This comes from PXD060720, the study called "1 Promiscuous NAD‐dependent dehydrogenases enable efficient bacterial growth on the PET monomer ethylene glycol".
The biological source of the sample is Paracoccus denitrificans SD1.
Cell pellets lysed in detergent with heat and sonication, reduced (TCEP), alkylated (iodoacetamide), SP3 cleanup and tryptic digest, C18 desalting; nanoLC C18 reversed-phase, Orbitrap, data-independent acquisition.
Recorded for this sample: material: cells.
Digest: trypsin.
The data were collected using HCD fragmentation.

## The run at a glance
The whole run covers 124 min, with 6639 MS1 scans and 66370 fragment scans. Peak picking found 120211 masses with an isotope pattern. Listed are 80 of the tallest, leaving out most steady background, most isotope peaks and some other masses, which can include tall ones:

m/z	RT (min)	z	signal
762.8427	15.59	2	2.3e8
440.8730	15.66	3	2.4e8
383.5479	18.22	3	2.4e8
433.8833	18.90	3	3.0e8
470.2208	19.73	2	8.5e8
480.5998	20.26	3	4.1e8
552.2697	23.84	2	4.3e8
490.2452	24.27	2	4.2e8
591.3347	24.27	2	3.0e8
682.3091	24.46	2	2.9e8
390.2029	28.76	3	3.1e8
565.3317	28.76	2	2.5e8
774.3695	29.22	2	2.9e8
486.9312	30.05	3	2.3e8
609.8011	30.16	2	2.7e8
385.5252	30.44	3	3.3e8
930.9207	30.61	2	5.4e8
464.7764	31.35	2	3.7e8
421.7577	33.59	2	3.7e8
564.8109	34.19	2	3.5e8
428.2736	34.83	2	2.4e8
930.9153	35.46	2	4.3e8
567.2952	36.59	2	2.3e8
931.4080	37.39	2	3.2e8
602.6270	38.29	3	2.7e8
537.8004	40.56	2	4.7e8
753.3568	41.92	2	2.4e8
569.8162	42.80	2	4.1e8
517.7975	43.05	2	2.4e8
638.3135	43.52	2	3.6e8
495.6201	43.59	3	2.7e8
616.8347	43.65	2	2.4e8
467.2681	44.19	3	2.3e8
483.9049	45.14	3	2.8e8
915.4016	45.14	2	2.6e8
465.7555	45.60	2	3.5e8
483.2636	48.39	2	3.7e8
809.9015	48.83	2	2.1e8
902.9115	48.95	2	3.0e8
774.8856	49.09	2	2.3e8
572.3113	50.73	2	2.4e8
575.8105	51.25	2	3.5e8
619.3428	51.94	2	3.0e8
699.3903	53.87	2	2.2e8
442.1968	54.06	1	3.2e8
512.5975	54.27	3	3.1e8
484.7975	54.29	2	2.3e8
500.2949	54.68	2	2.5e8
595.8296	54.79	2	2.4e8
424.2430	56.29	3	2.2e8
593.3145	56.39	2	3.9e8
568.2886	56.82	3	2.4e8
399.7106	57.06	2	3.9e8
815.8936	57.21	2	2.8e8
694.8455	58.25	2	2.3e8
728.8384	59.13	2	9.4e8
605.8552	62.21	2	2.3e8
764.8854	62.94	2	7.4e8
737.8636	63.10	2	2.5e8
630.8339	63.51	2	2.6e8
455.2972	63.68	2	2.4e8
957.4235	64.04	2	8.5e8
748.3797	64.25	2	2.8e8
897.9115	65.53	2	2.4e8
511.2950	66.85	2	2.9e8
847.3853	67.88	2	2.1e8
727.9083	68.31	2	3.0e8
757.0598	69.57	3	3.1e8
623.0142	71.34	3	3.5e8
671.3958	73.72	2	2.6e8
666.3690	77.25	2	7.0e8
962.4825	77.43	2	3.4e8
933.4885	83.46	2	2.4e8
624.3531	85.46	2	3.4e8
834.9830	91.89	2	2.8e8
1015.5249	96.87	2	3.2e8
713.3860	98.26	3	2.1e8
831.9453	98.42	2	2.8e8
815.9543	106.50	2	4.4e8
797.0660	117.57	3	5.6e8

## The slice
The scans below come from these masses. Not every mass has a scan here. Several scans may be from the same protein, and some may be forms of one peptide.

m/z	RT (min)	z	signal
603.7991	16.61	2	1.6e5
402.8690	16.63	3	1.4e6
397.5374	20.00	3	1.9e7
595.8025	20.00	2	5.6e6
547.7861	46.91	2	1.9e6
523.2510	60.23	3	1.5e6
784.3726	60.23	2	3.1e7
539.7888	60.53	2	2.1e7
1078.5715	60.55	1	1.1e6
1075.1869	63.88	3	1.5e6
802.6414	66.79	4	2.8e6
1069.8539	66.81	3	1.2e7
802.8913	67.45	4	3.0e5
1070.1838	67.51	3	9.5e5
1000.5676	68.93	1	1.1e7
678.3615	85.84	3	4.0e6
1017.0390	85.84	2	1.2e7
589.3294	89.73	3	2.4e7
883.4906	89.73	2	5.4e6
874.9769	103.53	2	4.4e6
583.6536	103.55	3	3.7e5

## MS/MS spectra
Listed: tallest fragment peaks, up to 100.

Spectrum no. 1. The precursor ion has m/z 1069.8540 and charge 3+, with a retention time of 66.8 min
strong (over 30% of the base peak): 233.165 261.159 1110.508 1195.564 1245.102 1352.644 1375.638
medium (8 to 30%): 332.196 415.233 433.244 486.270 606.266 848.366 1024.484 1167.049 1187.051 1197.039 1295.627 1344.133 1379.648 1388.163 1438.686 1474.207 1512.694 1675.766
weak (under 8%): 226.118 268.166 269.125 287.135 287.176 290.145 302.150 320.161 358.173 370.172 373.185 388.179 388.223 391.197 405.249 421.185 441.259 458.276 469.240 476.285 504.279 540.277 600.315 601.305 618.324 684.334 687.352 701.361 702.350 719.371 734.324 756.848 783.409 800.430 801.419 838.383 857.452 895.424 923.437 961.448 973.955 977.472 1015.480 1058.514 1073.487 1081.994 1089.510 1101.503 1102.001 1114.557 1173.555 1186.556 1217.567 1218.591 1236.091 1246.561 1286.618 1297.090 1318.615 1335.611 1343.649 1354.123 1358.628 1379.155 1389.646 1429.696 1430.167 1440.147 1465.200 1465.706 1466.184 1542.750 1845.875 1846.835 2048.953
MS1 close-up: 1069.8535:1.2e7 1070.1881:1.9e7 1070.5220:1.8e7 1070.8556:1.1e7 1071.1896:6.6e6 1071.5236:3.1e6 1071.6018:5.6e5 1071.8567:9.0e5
Top candidate: LFATANTVGLGDTTGLYHGTQQINQGQMDR (prob. 0.99)
Peak identities: 233.165 a2; 261.159 b2; 269.125 internal TAN-H2O; 287.135 internal TAN; 290.145 y2; 302.150 internal FAT-H2O; 320.161 internal FAT; 332.196 b3; 358.173 internal TQQ; 388.179 internal TANT; 391.197 internal FATA; 405.249 a4; 415.233 b4-H2O; 421.185 y3; 433.244 b4; 476.285 a5; 486.270 b5-H2O; 504.279 b5; 600.315 b6-H2O; 606.266 y5; 618.324 b6; 701.361 b7-H2O; 702.350 b7-NH3; 719.371 b7; 734.324 y6; 756.848 y13 2+; 800.430 b8-H2O; 801.419 b8-NH3; 838.383 y14 2+; 848.366 y7; 857.452 b9-H2O; 923.437 y16 2+; 961.448 y8; 973.955 y17 2+; 1015.480 y18-H2O 2+; 1024.484 y18 2+; 1073.487 y19-NH3 2+; 1081.994 y19 2+; 1089.510 y9; 1101.503 y20-H2O 2+; 1102.001 y20-NH3 2+; 1110.508 y20 2+; 1167.049 y21 2+; 1186.556 y22-H2O 2+; 1187.051 y22-NH3 2+; 1195.564 y22 2+; 1217.567 y10; 1236.091 y23-H2O 2+; 1245.102 y23 2+; 1286.618 y24-H2O 2+; 1295.627 y24 2+; 1318.615 y11; 1344.133 y25-NH3 2+; 1352.644 y25 2+; 1375.638 y12; 1379.155 y26-H2O 2+; 1379.648 y26-NH3 2+; 1388.163 y26 2+; 1430.167 y27-NH3 2+; 1438.686 y27 2+; 1465.200 y28-H2O 2+; 1465.706 y28-H2O 2+ isotope; 1474.207 y28 2+; 1512.694 y13; 1675.766 y14; 1845.875 y16

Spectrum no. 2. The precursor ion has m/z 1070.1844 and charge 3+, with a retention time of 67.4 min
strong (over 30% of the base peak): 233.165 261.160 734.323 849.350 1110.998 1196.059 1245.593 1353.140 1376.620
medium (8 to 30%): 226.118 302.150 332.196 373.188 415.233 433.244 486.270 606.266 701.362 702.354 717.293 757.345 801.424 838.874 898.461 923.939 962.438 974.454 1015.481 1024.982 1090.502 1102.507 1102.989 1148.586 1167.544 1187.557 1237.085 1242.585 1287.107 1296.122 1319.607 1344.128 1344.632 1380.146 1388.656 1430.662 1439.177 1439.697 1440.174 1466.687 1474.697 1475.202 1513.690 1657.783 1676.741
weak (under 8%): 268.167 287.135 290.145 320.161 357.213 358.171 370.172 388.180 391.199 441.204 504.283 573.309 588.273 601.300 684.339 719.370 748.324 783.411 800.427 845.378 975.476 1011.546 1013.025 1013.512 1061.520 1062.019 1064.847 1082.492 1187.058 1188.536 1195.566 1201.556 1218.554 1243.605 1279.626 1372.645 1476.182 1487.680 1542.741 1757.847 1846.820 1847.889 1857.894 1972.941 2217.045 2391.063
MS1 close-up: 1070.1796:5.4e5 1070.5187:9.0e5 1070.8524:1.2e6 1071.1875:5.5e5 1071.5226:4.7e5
Against scan 1, the neutral mass is about 0.99 Da heavier. Recurring here: scan 1's b2, b3, b4, b5, b7, y2, y5 and y6. Moved by the same mass: scan 1's y7 to 849.350, y8 to 962.438, y9 to 1090.502, y10 to 1218.554, y11 to 1319.607.
Top candidate: LFATANTVGLGDTTGLYHGTQQIN[Deamidated]QGQMDR (prob. 0.99)
Peak identities: 233.165 a2; 261.160 b2; 287.135 internal TAN; 290.145 y2; 302.150 internal FAT-H2O; 320.161 internal FAT; 332.196 b3; 358.171 internal TQQ; 388.180 internal TANT; 391.199 internal FATA; 415.233 b4-H2O; 433.244 b4; 486.270 b5-H2O; 504.283 b5; 601.300 b6-NH3; 606.266 y5; 701.362 b7-H2O; 702.354 b7-NH3; 717.293 y6-NH3; 719.370 b7; 734.323 y6; 757.345 y13 2+; 800.427 b8-H2O; 801.424 b8-NH3; 838.874 y14 2+; 849.350 y7; 923.939 y16 2+; 962.438 y8; 974.454 y17 2+; 1024.982 y18 2+; 1082.492 y19 2+; 1090.502 y9; 1102.507 y20-NH3 2+; 1110.998 y20 2+; 1167.544 y21 2+; 1187.058 y22-H2O 2+; 1187.557 y22-NH3 2+; 1196.059 y22 2+; 1218.554 y10; 1237.085 y23-NH3 2+; 1245.593 y23 2+; 1287.107 y24-H2O 2+; 1296.122 y24 2+; 1319.607 y11; 1344.128 y25-H2O 2+; 1344.632 y25-NH3 2+; 1353.140 y25 2+; 1376.620 y12; 1380.146 y26-NH3 2+; 1388.656 y26 2+; 1430.662 y27-NH3 2+; 1439.177 y27 2+; 1474.697 y28 2+; 1475.202 y28 2+ isotope; 1513.690 y13; 1676.741 y14; 1846.820 y16; 1972.941 b20-H2O; 2391.063 y22

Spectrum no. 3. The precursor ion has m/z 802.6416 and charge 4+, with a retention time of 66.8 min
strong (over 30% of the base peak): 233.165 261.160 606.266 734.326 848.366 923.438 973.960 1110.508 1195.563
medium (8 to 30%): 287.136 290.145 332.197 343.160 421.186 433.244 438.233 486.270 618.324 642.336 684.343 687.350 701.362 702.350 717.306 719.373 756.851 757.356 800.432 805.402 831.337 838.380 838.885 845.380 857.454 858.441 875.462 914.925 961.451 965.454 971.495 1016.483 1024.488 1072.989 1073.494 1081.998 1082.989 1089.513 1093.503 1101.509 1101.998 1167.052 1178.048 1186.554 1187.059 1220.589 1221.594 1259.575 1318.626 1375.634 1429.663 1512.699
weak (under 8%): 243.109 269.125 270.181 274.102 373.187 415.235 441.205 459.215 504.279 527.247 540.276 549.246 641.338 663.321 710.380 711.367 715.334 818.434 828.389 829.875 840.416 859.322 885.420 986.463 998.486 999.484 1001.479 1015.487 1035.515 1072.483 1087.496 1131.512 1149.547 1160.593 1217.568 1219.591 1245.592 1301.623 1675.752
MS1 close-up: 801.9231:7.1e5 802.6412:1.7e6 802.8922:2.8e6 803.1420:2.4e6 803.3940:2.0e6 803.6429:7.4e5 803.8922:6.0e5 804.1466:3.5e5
Same neutral mass as scan 1, at another charge and at about the same time. Shared peaks include scan 1's y14 2+, y16 2+, y17 2+, y18 2+, y19 2+, y20 2+, y21 2+ and y22 2+.
Top candidate: LFATANTVGLGDTTGLYHGTQQINQGQMDR (prob. 0.99)
Peak identities: 233.165 a2; 243.109 internal NQ; 261.160 b2; 269.125 internal TAN-H2O; 270.181 internal VGL; 274.102 internal GDT; 287.136 internal TAN; 290.145 y2; 332.197 b3; 343.160 internal GLGD; 415.235 b4-H2O; 421.186 y3; 433.244 b4; 486.270 b5-H2O; 504.279 b5; 549.246 y4; 606.266 y5; 618.324 b6; 701.362 b7-H2O; 702.350 b7-NH3; 717.306 y6-NH3; 719.373 b7; 734.326 y6; 756.851 y13 2+; 757.356 y13 2+ isotope; 800.432 b8-H2O; 818.434 b8; 829.875 y14-NH3 2+; 831.337 y7-NH3; 838.380 y14 2+; 838.885 y14 2+ isotope; 848.366 y7; 857.454 b9-H2O; 858.441 b9-NH3; 875.462 b9; 914.925 y16-NH3 2+; 923.438 y16 2+; 961.451 y8; 965.454 y17-NH3 2+; 973.960 y17 2+; 1015.487 y18-H2O 2+; 1024.488 y18 2+; 1072.483 y9-NH3; 1072.989 y19-H2O 2+; 1073.494 y19-NH3 2+; 1081.998 y19 2+; 1089.513 y9; 1101.509 y20-H2O 2+; 1101.998 y20-NH3 2+; 1110.508 y20 2+; 1160.593 b12; 1167.052 y21 2+; 1186.554 y22-H2O 2+; 1187.059 y22-NH3 2+; 1195.563 y22 2+; 1217.568 y10; 1318.626 y11; 1375.634 y12; 1429.663 y27-H2O 2+; 1512.699 y13; 1675.752 y14

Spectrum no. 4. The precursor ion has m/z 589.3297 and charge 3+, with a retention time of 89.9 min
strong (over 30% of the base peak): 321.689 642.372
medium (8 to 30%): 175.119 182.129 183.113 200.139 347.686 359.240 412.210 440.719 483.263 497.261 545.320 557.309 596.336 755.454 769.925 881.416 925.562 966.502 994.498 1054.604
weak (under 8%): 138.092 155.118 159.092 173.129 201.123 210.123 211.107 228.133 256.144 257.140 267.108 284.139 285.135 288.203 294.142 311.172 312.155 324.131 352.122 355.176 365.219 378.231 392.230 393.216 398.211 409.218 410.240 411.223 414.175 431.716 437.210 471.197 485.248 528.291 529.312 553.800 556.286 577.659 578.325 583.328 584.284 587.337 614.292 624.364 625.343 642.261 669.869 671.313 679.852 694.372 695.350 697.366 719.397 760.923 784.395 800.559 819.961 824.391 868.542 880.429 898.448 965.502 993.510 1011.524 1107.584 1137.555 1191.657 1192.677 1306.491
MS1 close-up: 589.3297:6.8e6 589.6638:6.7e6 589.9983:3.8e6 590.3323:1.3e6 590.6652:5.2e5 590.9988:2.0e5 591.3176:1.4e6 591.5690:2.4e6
Top candidate: QVTVFHEGILPWALR (prob. 0.99)
Peak identities: 159.092 Imm-W; 173.129 internal VT-CO; 175.119 y1; 183.113 internal VT-H2O; 200.139 a2; 201.123 internal VT; 210.123 b2-H2O; 211.107 b2-NH3; 228.133 b2; 256.144 internal PW-CO; 257.140 internal FH-CO; 267.108 internal HE; 284.139 internal PW; 285.135 internal FH; 288.203 y2; 311.172 b3-H2O; 312.155 b3-NH3; 321.689 y5 2+; 324.131 internal HEG; 347.686 b6-H2O 2+; 355.176 internal PWA; 359.240 y3; 378.231 y6 2+; 410.240 b4-H2O; 411.223 b4-NH3; 412.210 b7-H2O 2+; 414.175 internal FHE; 440.719 b8-H2O 2+; 471.197 internal FHEG; 485.248 internal TVFH; 497.261 b9-H2O 2+; 528.291 y4-NH3; 545.320 y4; 553.800 b10-H2O 2+; 557.309 b5-H2O; 583.328 prec-H2O 3+; 596.336 y10 2+; 625.343 y5-NH3; 642.372 y5; 669.869 y11 2+; 694.372 b6-H2O; 695.350 b6-NH3; 719.397 y12 2+; 755.454 y6; 760.923 y13-H2O 2+; 769.925 y13 2+; 824.391 b7-NH3; 868.542 y7; 880.429 b8-H2O; 881.416 b8-NH3; 898.448 b8; 925.562 y8; 993.510 b9-H2O; 994.498 b9-NH3; 1011.524 b9; 1054.604 y9; 1107.584 b10-NH3; 1191.657 y10

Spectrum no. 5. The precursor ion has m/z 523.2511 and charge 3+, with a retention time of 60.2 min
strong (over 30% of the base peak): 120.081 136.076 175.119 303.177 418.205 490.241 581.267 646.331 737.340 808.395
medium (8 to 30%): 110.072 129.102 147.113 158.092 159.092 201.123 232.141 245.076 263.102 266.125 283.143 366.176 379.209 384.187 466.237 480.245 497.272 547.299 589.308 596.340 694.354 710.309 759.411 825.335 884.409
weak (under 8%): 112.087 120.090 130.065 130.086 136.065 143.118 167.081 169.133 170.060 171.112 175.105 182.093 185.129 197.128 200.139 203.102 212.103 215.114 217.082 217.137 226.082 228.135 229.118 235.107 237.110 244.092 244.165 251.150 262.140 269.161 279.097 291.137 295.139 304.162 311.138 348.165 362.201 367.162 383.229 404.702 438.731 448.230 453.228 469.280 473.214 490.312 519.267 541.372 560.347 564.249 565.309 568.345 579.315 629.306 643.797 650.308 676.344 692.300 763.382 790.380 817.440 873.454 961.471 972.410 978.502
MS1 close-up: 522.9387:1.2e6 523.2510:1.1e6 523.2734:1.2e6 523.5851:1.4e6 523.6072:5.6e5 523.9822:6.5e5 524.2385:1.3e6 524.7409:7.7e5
Top candidate: NPTAIVFDEYDAGR (prob. 0.99)
Peak identities: 112.087 Imm-R-NH3; 120.081 Imm-F; 136.076 Imm-Y; 158.092 y1-NH3; 175.119 y1; 185.129 internal AI; 212.103 b2; 215.114 y2-NH3; 217.082 internal DE-CO; 232.141 y2; 235.107 internal FD-CO; 244.092 internal DAG; 245.076 internal DE; 263.102 internal FD; 279.097 internal YD; 291.137 y5 2+; 295.139 b3-H2O; 303.177 y3; 366.176 b4-H2O; 367.162 b4-NH3; 383.229 internal PTAI; 384.187 b4; 418.205 y4; 469.280 a5; 480.245 b5-NH3; 497.272 b5; 568.345 a6; 579.315 b6-NH3; 581.267 y5; 596.340 b6; 692.300 y6-H2O; 710.309 y6; 825.335 y7; 972.410 y8
Apparently also in the isolation window: AGHLSVENLGVWER [z=3] - 266.125 b3; 304.162 y2; 379.209 b4; 466.237 b5; 490.241 y3; 565.309 b6; 589.308 y4; 646.331 y5; 694.354 b7; 759.411 y6; 808.395 b8; 873.454 y7; 978.502 b10

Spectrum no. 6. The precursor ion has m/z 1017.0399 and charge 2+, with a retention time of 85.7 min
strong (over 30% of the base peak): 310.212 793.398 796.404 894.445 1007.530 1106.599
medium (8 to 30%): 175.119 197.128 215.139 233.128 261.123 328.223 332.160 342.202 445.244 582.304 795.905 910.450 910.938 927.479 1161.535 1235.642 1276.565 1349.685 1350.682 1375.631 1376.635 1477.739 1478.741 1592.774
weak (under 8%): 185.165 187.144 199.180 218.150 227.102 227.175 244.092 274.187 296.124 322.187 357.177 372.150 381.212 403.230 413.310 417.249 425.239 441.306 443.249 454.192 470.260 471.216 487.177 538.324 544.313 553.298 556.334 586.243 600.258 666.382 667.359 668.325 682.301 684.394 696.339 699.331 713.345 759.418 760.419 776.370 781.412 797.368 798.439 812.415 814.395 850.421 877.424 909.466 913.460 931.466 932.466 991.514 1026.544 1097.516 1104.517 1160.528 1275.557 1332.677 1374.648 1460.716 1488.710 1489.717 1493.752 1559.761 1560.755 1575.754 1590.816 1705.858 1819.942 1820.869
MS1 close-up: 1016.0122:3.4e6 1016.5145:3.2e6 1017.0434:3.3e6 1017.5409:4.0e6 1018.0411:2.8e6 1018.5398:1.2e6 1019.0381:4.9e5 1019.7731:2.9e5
Top candidate: LTLLDQNEVITPNPYFR (prob. 0.99)
Peak identities: 175.119 y1; 187.144 a2; 197.128 b2-H2O; 199.180 internal LL-CO; 215.139 b2; 227.175 internal LL; 233.128 internal PY-CO; 244.092 internal DQ; 261.123 internal PY; 310.212 b3-H2O; 322.187 y2; 328.223 b3; 342.202 internal LLD; 357.177 internal LDQ; 372.150 internal QNE; 413.310 a4; 441.306 b4; 443.249 internal TLLD; 470.260 internal LLDQ; 471.216 internal LDQN; 487.177 internal DQNE; 538.324 b5-H2O; 556.334 b5; 582.304 y4; 666.382 b6-H2O; 684.394 b6; 696.339 y5; 776.370 y6-NH3; 781.412 b7-NH3; 793.398 y6; 798.439 b7; 877.424 y7-NH3; 894.445 y7; 909.466 b8-H2O; 910.450 b8-NH3; 927.479 b8; 1007.530 y8; 1026.544 b9; 1106.599 y9; 1235.642 y10; 1349.685 y11; 1350.682 y11 isotope; 1460.716 y12-NH3; 1477.739 y12; 1478.741 y12 isotope; 1575.754 y13-NH3; 1592.774 y13; 1705.858 y14

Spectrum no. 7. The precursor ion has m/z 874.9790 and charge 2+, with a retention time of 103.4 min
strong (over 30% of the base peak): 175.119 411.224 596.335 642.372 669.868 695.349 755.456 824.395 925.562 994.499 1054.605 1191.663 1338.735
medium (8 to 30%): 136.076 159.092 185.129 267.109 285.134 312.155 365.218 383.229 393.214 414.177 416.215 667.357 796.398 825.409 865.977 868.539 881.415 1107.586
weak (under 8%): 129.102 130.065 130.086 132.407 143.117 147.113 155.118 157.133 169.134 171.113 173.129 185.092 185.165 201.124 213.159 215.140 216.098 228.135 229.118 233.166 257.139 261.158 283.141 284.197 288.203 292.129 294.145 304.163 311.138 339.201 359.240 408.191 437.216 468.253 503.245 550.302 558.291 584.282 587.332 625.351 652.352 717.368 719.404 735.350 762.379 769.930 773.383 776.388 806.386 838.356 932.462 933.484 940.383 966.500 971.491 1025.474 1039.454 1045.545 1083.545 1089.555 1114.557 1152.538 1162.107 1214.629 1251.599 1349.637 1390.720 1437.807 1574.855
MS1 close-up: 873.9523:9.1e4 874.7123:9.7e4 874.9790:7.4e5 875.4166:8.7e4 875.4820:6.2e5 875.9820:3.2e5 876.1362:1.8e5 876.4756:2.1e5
Against scan 4, the neutral mass is about 17.02 Da lighter. The peaks in common include scan 4's y7, y8, y9, y10, y10 2+, y11 2+, y12 2+ and y13 2+. Moved by the same mass: scan 4's b8 to 881.415, b9 to 994.499.
Top candidate: [Gln->pyro-Glu]-QVTVFHEGILPWALR (prob. 0.99)
Peak identities: 143.117 internal GI-CO; 157.133 internal AL-CO; 159.092 Imm-W; 171.113 internal GI; 173.129 internal VT-CO; 175.119 y1; 185.129 internal AL; 201.124 internal VT; 257.139 internal FH-CO; 267.109 internal HE; 284.197 internal GIL; 285.134 internal FH; 288.203 y2; 294.145 b3-H2O; 312.155 b3; 359.240 y3; 383.229 a4; 393.214 b4-H2O; 411.224 b4; 414.177 internal FHE; 437.216 internal HEGI; 558.291 b5; 587.332 y10-H2O 2+; 596.335 y10 2+; 625.351 y5-NH3; 642.372 y5; 667.357 a6; 669.868 y11 2+; 695.349 b6; 719.404 y12 2+; 755.456 y6; 769.930 y13 2+; 796.398 a7; 806.386 b7-H2O; 824.395 b7; 865.977 prec-H2O 2+; 868.539 y7; 881.415 b8; 925.562 y8; 966.500 a9; 994.499 b9; 1054.605 y9; 1107.586 b10; 1191.663 y10; 1338.735 y11; 1390.720 b12; 1437.807 y12

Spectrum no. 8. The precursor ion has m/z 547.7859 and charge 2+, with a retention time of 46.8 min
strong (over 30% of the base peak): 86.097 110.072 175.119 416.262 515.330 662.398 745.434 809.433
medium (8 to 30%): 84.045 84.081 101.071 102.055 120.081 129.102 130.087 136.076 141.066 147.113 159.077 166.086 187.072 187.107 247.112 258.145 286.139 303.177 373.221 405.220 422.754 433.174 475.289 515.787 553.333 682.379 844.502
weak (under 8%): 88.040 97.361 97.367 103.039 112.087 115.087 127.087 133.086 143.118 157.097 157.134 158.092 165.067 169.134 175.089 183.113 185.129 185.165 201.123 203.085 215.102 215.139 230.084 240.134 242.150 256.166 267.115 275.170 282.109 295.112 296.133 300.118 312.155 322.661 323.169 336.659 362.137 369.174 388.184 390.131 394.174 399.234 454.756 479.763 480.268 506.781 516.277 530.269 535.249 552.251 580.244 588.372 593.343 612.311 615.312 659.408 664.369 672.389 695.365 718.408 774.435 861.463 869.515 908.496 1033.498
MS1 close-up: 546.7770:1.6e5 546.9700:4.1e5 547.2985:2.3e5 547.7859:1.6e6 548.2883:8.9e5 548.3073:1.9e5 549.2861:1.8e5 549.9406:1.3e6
Top candidate: ADVM[Oxidation]FVIQR (prob. 0.99)
Peak identities: 84.045 Imm-Q-NH3; 86.097 Imm-L/I; 88.040 Imm-D; 101.071 Imm-Q; 112.087 Imm-R-NH3; 120.081 Imm-F; 158.092 y1-NH3; 159.077 a2; 175.119 y1; 187.072 b2; 187.107 internal DV-CO; 215.102 internal DV; 242.150 internal IQ; 247.112 internal VM[Oxidation]; 258.145 a3; 267.115 internal M[Oxidation]F-CO; 286.139 b3; 295.112 internal M[Oxidation]F; 303.177 y2; 362.137 internal DVM[Oxidation]; 369.174 b4-CH4SO; 373.221 y6-CH4SO 2+; 399.234 y3-NH3; 405.220 y6 2+; 416.262 y3; 422.754 y7-CH4SO 2+; 433.174 b4; 454.756 y7 2+; 515.330 y4; 515.787 prec-CH4SO 2+; 552.251 a5; 580.244 b5; 615.312 b6-CH4SO; 662.398 y5; 745.434 y6-CH4SO; 809.433 y6; 844.502 y7-CH4SO; 908.496 y7

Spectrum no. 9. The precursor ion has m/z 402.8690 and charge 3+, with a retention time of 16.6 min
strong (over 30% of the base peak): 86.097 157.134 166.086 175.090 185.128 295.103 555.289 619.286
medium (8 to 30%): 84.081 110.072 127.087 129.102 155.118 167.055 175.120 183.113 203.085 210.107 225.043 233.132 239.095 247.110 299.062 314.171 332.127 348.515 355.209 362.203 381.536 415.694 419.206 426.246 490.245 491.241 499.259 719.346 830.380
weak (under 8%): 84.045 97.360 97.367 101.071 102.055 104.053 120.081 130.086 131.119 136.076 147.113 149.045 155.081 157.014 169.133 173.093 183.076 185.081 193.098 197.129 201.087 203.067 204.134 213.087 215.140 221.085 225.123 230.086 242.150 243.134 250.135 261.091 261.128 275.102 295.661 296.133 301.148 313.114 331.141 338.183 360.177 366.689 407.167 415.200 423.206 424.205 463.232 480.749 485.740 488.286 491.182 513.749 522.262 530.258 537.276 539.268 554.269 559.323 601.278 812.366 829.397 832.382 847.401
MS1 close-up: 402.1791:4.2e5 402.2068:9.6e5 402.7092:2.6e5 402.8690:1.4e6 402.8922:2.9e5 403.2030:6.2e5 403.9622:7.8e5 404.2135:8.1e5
Top candidate: VM[Oxidation]IQGYHGTGK (prob. 0.99)
Peak identities: 84.045 Imm-Q-NH3; 84.081 Imm-K-NH3; 86.097 Imm-L/I; 101.071 Imm-Q; 104.053 Imm-M; 110.072 Imm-H; 129.102 y1-H2O; 130.086 y1-NH3; 136.076 Imm-Y; 147.113 y1; 173.093 y4-NH3 2+; 183.113 b2-CH4SO; 204.134 y2; 247.110 b2; 250.135 y5 2+; 296.133 internal HGT; 360.177 y7 2+; 362.203 y4; 381.536 prec-CH4SO 3+; 415.200 y8-H2O 2+; 415.694 y8-NH3 2+; 423.206 b7 2+; 424.205 y8 2+; 480.749 y9 2+; 499.259 y5; 554.269 y10 2+; 719.346 y7; 829.397 y8-H2O; 830.380 y8-NH3; 847.401 y8
Apparently also in the isolation window: ALEAPM[Oxidation]R [z=2] - 175.120 y1; 185.128 b2; 314.171 b3; 419.206 y3; 490.245 y4; 619.286 y5

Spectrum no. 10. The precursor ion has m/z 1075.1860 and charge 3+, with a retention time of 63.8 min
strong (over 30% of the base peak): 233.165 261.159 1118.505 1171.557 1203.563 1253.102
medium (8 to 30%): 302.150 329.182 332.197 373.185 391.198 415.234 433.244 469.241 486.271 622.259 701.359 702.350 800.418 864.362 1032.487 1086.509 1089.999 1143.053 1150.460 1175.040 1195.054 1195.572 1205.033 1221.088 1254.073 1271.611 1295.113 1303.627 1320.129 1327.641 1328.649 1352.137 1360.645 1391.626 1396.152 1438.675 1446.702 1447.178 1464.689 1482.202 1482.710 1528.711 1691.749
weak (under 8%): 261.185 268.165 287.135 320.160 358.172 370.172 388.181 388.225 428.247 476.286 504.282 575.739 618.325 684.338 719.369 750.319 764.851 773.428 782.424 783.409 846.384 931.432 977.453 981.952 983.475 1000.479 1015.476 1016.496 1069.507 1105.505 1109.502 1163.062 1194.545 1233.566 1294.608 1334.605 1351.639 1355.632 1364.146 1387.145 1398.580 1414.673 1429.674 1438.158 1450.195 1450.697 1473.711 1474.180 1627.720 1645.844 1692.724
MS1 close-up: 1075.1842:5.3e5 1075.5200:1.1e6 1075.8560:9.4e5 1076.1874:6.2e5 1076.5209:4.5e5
Against scan 1, the neutral mass is about 16.00 Da heavier. The peaks in common include scan 1's b2, b3, b4, b5, b6 and b7. Moved by the same mass: scan 1's y5 to 622.259, y6 to 750.319, y7 to 864.362, y8 to 977.453, y9 to 1105.505.
Top candidate: LFATANTVGLGDTTGLYHGTQQINQGQM[Oxidation]DR (prob. 0.99)
Peak identities: 233.165 a2; 261.159 b2; 287.135 internal TAN; 302.150 internal FAT-H2O; 320.160 internal FAT; 332.197 b3; 358.172 internal TQQ; 373.185 y3-CH4SO; 388.181 internal TANT; 391.198 internal FATA; 415.234 b4-H2O; 433.244 b4; 476.286 a5; 486.271 b5-H2O; 504.282 b5; 618.325 b6; 622.259 y5; 701.359 b7-H2O; 702.350 b7-NH3; 719.369 b7; 750.319 y6; 764.851 y13 2+; 800.418 b8-H2O; 846.384 y14 2+; 864.362 y7; 931.432 y16 2+; 977.453 y8; 981.952 y17 2+; 1000.479 y18-CH4SO 2+; 1032.487 y18 2+; 1069.507 prec-NH3 3+; 1086.509 y20-CH4SO 2+; 1089.999 y19 2+; 1105.505 y9; 1109.502 y20-H2O 2+; 1118.505 y20 2+; 1143.053 y21-CH4SO 2+; 1171.557 y22-CH4SO 2+; 1175.040 y21 2+; 1194.545 y22-H2O 2+; 1195.054 y22-NH3 2+; 1203.563 y22 2+; 1221.088 y23-CH4SO 2+; 1233.566 y10; 1253.102 y23 2+; 1271.611 y24-CH4SO 2+; 1294.608 y24-H2O 2+; 1295.113 y24-NH3 2+; 1303.627 y24 2+; 1327.641 y12-CH4SO; 1334.605 y11; 1351.639 y25-H2O 2+; 1352.137 y25-NH3 2+; 1360.645 y25 2+; 1387.145 y26-H2O 2+; 1391.626 y12; 1396.152 y26 2+; 1414.673 y27-CH4SO 2+; 1438.158 y27-NH3 2+; 1446.702 y27 2+; 1450.195 y28-CH4SO 2+; 1450.697 y28-CH4SO 2+ isotope; 1464.689 y13-CH4SO; 1473.711 y28-NH3 2+; 1482.202 y28 2+; 1482.710 y28 2+ isotope; 1528.711 y13; 1691.749 y14

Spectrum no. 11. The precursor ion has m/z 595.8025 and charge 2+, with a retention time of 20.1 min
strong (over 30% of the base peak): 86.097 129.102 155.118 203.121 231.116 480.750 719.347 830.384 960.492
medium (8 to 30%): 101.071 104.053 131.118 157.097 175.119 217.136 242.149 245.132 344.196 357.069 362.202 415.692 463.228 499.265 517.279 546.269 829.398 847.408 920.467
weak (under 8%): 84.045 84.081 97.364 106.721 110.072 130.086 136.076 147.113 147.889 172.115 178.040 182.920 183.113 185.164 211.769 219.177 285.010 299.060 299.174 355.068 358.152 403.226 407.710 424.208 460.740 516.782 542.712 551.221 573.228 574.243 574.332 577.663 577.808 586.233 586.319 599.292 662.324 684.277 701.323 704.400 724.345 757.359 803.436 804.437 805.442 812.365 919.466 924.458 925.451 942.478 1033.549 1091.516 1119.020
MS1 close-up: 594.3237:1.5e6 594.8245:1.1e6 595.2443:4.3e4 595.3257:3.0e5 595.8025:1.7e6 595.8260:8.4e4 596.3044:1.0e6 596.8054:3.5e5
Compared with scan 9, this peptide measures about 15.99 Da lighter. Shared peaks include scan 9's y1, y4, y5, y7, y8, y8 2+ and y9 2+. Shifted by that mass, divided by the ion's charge: scan 9's b2 to 231.116, y10 2+ to 546.269.
Top candidate: VMIQGYHGTGK (prob. 0.99)
Peak identities: 84.045 Imm-Q-NH3; 84.081 Imm-K-NH3; 86.097 Imm-L/I; 101.071 Imm-Q; 104.053 Imm-M; 110.072 Imm-H; 129.102 y1-H2O; 130.086 y1-NH3; 136.076 Imm-Y; 147.113 y1; 203.121 a2; 217.136 internal MI-CO; 231.116 b2; 242.149 internal IQ; 245.132 internal MI; 344.196 b3; 358.152 internal GYH; 362.202 y4; 415.692 y8-NH3 2+; 424.208 y8 2+; 480.750 y9 2+; 499.265 y5; 546.269 y10 2+; 662.324 y6; 719.347 y7; 829.398 b7; 830.384 y8-NH3; 847.408 y8; 942.478 y9-H2O; 960.492 y9

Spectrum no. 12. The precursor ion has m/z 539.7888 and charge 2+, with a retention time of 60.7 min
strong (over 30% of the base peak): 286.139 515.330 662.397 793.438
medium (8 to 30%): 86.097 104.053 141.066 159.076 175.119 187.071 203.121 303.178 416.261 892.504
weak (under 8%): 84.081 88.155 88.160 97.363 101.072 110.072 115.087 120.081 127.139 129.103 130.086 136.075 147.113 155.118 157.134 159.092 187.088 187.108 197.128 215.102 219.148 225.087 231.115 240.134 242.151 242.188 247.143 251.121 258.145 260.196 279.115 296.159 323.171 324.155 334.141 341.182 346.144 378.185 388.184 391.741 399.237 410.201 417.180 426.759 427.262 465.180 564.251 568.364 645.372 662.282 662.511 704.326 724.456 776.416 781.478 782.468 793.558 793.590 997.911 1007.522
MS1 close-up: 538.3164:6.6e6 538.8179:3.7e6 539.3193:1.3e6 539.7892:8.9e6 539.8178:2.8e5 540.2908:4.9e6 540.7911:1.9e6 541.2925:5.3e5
Against scan 8, this peptide measures about 15.99 Da lighter. Recurring here: scan 8's b2, b3, y1, y2, y3, y4 and y5. Shifted by that mass: scan 8's b4 to 417.180, b5 to 564.251, y6 to 793.438, y7 to 892.504.
Top candidate: ADVMFVIQR (prob. 0.99)
Peak identities: 86.097 Imm-L/I; 101.072 Imm-Q; 104.053 Imm-M; 120.081 Imm-F; 159.076 a2; 175.119 y1; 187.071 b2; 187.108 internal DV-CO; 203.121 internal VM-CO; 215.102 internal DV; 219.148 internal FV-CO; 231.115 internal VM; 242.151 internal IQ; 247.143 internal FV; 251.121 internal MF-CO; 258.145 a3; 279.115 internal MF; 286.139 b3; 303.178 y2; 346.144 internal DVM; 378.185 internal VMF; 399.237 y3-NH3; 416.261 y3; 417.180 b4; 515.330 y4; 564.251 b5; 645.372 y5-NH3; 662.397 y5; 793.438 y6; 892.504 y7

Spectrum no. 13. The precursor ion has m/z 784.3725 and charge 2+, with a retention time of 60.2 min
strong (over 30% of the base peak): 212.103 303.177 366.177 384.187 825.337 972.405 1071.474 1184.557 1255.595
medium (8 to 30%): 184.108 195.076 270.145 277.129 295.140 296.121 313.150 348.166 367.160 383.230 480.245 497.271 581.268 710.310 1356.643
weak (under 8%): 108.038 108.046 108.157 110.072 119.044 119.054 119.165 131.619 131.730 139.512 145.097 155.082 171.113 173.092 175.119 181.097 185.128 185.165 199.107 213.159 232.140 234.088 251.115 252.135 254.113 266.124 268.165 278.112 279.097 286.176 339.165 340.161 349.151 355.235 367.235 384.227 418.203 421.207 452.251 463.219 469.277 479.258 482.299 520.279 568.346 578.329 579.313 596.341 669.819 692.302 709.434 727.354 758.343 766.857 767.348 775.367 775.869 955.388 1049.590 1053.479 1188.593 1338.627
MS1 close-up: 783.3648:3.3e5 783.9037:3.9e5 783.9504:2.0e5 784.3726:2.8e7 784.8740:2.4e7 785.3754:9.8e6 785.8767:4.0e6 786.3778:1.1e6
The same neutral mass as scan 5, in a different charge state and at about the same time. Shared peaks include that scan's y1, y2, y3, y4, y5, y6, y7 and y8.
Top candidate: NPTAIVFDEYDAGR (prob. 0.99)
Peak identities: 145.097 internal TA-CO; 155.082 internal TA-H2O; 171.113 internal PT-CO; 173.092 internal TA; 175.119 y1; 181.097 internal PT-H2O; 184.108 a2; 185.128 internal AI; 185.165 internal IV-CO; 195.076 b2-NH3; 199.107 internal PT; 212.103 b2; 213.159 internal IV; 232.140 y2; 252.135 internal PTA-H2O; 268.165 internal TAI-H2O; 270.145 internal PTA; 279.097 internal YD; 286.176 internal TAI; 295.140 b3-H2O; 296.121 b3-NH3; 303.177 y3; 313.150 b3; 366.177 b4-H2O; 367.160 b4-NH3; 383.230 internal PTAI; 384.187 b4; 418.203 y4; 469.277 a5; 479.258 b5-H2O; 480.245 b5-NH3; 482.299 internal PTAIV; 497.271 b5; 568.346 a6; 578.329 b6-H2O; 579.313 b6-NH3; 581.268 y5; 596.341 b6; 669.819 y12-H2O 2+; 692.302 y6-H2O; 710.310 y6; 727.354 y13 2+; 775.367 prec-H2O 2+; 775.869 prec-H2O 2+ isotope; 825.337 y7; 972.405 y8; 1071.474 y9; 1184.557 y10; 1255.595 y11; 1338.627 y12-H2O; 1356.643 y12

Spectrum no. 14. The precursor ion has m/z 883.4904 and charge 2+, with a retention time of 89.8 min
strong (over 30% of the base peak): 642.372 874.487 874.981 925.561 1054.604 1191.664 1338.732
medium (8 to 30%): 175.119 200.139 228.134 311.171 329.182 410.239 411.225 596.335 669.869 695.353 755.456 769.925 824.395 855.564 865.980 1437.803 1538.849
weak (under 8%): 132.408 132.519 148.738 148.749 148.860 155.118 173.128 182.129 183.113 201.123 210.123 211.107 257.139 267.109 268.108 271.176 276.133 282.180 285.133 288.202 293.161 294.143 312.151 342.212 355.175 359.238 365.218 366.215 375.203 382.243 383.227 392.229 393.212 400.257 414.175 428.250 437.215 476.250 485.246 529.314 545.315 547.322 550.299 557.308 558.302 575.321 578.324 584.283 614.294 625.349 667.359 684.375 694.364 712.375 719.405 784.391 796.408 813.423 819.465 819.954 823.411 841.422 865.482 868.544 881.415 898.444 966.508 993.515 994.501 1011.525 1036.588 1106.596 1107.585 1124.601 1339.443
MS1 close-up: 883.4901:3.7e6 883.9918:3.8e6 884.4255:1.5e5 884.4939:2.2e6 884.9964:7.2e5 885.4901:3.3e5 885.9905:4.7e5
The same neutral mass as scan 4, in a different charge state and at about the same time. The peaks in common include scan 4's y7, y8, y9, y10, y10 2+, y11 2+, y12 2+ and y13 2+.
Top candidate: QVTVFHEGILPWALR (prob. 0.99)
Peak identities: 173.128 internal VT-CO; 175.119 y1; 183.113 internal VT-H2O; 200.139 a2; 201.123 internal VT; 210.123 b2-H2O; 211.107 b2-NH3; 228.134 b2; 257.139 internal FH-CO; 267.109 internal HE; 271.176 y2-NH3; 285.133 internal FH; 288.202 y2; 311.171 b3-H2O; 329.182 b3; 342.212 y3-NH3; 355.175 internal PWA; 359.238 y3; 400.257 a4; 410.239 b4-H2O; 411.225 b4-NH3; 414.175 internal FHE; 428.250 b4; 437.215 internal HEGI; 545.315 y4; 547.322 a5; 557.308 b5-H2O; 575.321 b5; 596.335 y10 2+; 625.349 y5-NH3; 642.372 y5; 669.869 y11 2+; 694.364 b6-H2O; 695.353 b6-NH3; 712.375 b6; 719.405 y12 2+; 755.456 y6; 769.925 y13 2+; 813.423 a7; 819.465 y14 2+; 823.411 b7-H2O; 824.395 b7-NH3; 841.422 b7; 868.544 y7; 874.487 prec-H2O 2+; 874.981 prec-NH3 2+; 881.415 b8-NH3; 898.444 b8; 925.561 y8; 993.515 b9-H2O; 994.501 b9-NH3; 1011.525 b9; 1036.588 y9-H2O; 1054.604 y9; 1106.596 b10-H2O; 1107.585 b10-NH3; 1124.601 b10; 1191.664 y10; 1338.732 y11; 1437.803 y12; 1538.849 y13

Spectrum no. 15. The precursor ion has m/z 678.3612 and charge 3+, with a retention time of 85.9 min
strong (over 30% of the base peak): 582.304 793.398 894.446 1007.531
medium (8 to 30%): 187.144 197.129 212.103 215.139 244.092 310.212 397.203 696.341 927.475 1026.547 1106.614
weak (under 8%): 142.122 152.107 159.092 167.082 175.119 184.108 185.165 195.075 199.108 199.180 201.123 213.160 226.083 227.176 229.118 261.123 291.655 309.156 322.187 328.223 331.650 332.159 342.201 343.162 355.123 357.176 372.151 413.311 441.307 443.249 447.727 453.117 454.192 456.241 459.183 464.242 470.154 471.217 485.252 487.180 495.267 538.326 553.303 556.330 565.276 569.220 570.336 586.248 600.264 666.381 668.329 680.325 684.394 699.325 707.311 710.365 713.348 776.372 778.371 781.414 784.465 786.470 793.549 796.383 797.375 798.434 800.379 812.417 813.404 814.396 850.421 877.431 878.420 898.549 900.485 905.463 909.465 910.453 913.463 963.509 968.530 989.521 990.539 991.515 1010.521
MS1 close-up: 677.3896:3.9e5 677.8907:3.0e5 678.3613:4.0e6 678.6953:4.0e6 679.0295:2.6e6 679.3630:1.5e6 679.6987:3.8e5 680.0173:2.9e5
The same neutral mass as scan 6, in a different charge state and at about the same time. The peaks in common include scan 6's b9, y1, y2, y4, y5, y6, y7 and y8.
Top candidate: LTLLDQNEVITPNPYFR (prob. 0.99)
Peak identities: 175.119 y1; 184.108 internal PN-CO; 185.165 internal VI-CO; 187.144 a2; 197.129 b2-H2O; 199.108 internal TP; 199.180 internal LL-CO; 201.123 internal LD-CO; 212.103 internal PN; 213.160 internal VI; 215.139 b2; 227.176 internal LL; 229.118 internal LD; 244.092 internal DQ; 261.123 internal PY; 291.655 y4 2+; 309.156 internal PNP; 310.212 b3-H2O; 322.187 y2; 328.223 b3; 342.201 internal LLD; 343.162 internal NEV; 357.176 internal LDQ; 372.151 internal QNE; 397.203 y6 2+; 413.311 a4; 441.307 b4; 443.249 internal TLLD; 447.727 y7 2+; 471.217 internal LDQN; 485.252 y3; 487.180 internal DQNE; 495.267 y8-H2O 2+; 538.326 b5-H2O; 556.330 b5; 565.276 y4-NH3; 582.304 y4; 666.381 b6-H2O; 684.394 b6; 696.341 y5; 776.372 y6-NH3; 781.414 b7-NH3; 793.398 y6; 798.434 b7; 894.446 y7; 909.465 b8-H2O; 910.453 b8-NH3; 927.475 b8; 989.521 y8-H2O; 1007.531 y8; 1026.547 b9

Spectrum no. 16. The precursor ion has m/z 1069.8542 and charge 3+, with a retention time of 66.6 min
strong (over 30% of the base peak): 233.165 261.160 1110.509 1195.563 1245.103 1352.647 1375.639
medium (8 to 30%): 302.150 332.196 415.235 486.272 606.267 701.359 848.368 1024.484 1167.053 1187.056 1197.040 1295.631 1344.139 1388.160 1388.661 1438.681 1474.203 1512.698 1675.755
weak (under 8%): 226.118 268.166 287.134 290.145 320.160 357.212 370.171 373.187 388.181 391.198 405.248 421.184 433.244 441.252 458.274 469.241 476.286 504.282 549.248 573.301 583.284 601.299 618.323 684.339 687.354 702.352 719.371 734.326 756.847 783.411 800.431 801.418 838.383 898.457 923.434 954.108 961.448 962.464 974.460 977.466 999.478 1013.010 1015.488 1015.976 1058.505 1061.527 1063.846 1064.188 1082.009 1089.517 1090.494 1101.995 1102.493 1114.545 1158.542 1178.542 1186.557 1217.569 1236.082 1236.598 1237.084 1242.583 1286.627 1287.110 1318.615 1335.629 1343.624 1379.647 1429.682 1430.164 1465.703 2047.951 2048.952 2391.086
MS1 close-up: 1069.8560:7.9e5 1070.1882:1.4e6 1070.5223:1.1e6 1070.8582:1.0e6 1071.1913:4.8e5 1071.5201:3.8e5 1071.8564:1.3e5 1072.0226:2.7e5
The same precursor as scan 1 and at about the same time. Shared peaks include that scan's y21 2+, y22 2+, y23 2+, y24 2+, y25 2+, y26 2+, y27 2+ and y28 2+.
Top candidate: LFATANTVGLGDTTGLYHGTQQINQGQMDR (prob. 0.99)
Peak identities: 233.165 a2; 261.160 b2; 287.134 internal TAN; 290.145 y2; 302.150 internal FAT-H2O; 320.160 internal FAT; 332.196 b3; 388.181 internal TANT; 391.198 internal FATA; 405.248 a4; 415.235 b4-H2O; 421.184 y3; 433.244 b4; 476.286 a5; 486.272 b5-H2O; 504.282 b5; 549.248 y4; 601.299 b6-NH3; 606.267 y5; 618.323 b6; 701.359 b7-H2O; 702.352 b7-NH3; 719.371 b7; 734.326 y6; 756.847 y13 2+; 800.431 b8-H2O; 801.418 b8-NH3; 838.383 y14 2+; 848.368 y7; 923.434 y16 2+; 961.448 y8; 1015.488 y18-H2O 2+; 1015.976 y18-NH3 2+; 1024.484 y18 2+; 1063.846 prec-H2O 3+; 1064.188 prec-NH3 3+; 1089.517 y9; 1101.995 y20-NH3 2+; 1102.493 y20-NH3 2+ isotope; 1110.509 y20 2+; 1158.542 y21-NH3 2+; 1167.053 y21 2+; 1186.557 y22-H2O 2+; 1187.056 y22-NH3 2+; 1195.563 y22 2+; 1217.569 y10; 1236.082 y23-H2O 2+; 1245.103 y23 2+; 1287.110 y24-NH3 2+; 1295.631 y24 2+; 1318.615 y11; 1343.624 y25-H2O 2+; 1344.139 y25-NH3 2+; 1352.647 y25 2+; 1375.639 y12; 1379.647 y26-NH3 2+; 1388.160 y26 2+; 1388.661 y26 2+ isotope; 1429.682 y27-H2O 2+; 1430.164 y27-NH3 2+; 1438.681 y27 2+; 1474.203 y28 2+; 1512.698 y13; 1675.755 y14; 2047.951 y18; 2048.952 y18 isotope

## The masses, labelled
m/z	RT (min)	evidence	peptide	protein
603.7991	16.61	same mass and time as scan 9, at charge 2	VM[Oxidation]IQGYHGTGK	Cobaltochelatase subunit CobS (A1B437)
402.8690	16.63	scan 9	VM[Oxidation]IQGYHGTGK	Cobaltochelatase subunit CobS (A1B437)
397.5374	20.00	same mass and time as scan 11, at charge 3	VMIQGYHGTGK	Cobaltochelatase subunit CobS (A1B437)
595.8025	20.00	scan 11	VMIQGYHGTGK	Cobaltochelatase subunit CobS (A1B437)
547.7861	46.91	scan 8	ADVM[Oxidation]FVIQR	Cobaltochelatase subunit CobS (A1B437)
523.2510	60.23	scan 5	NPTAIVFDEYDAGR	Cobaltochelatase subunit CobS (A1B437)
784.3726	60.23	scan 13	NPTAIVFDEYDAGR	Cobaltochelatase subunit CobS (A1B437)
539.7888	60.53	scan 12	ADVMFVIQR	Cobaltochelatase subunit CobS (A1B437)
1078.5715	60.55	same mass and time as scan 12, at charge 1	ADVMFVIQR	Cobaltochelatase subunit CobS (A1B437)
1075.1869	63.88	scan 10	LFATANTVGLGDTTGLYHGTQQINQGQM[Oxidation]DR	Cobaltochelatase subunit CobS (A1B437)
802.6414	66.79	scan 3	LFATANTVGLGDTTGLYHGTQQINQGQMDR	Cobaltochelatase subunit CobS (A1B437)
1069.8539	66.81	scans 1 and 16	LFATANTVGLGDTTGLYHGTQQINQGQMDR	Cobaltochelatase subunit CobS (A1B437)
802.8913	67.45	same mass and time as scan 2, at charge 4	LFATANTVGLGDTTGLYHGTQQIN[Deamidated]QGQMDR	Cobaltochelatase subunit CobS (A1B437)
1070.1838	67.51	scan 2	LFATANTVGLGDTTGLYHGTQQIN[Deamidated]QGQMDR	Cobaltochelatase subunit CobS (A1B437)
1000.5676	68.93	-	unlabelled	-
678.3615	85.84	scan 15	LTLLDQNEVITPNPYFR	Cobaltochelatase subunit CobS (A1B437)
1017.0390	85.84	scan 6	LTLLDQNEVITPNPYFR	Cobaltochelatase subunit CobS (A1B437)
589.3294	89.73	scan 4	QVTVFHEGILPWALR	Cobaltochelatase subunit CobS (A1B437)
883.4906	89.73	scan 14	QVTVFHEGILPWALR	Cobaltochelatase subunit CobS (A1B437)
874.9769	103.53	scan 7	[Gln->pyro-Glu]-QVTVFHEGILPWALR	Cobaltochelatase subunit CobS (A1B437)
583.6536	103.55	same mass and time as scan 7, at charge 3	[Gln->pyro-Glu]-QVTVFHEGILPWALR	Cobaltochelatase subunit CobS (A1B437)

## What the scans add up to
- Scans 1, 2, 3, 4, 5, 6, 7, 8, 9, 10, 11, 12, 13, 14, 15 and 16: 6 peptides of Cobaltochelatase subunit CobS (Pden_2189, A1B437). These scans cover residues 63-73, 115-152 and 160-206 of its 324 residues.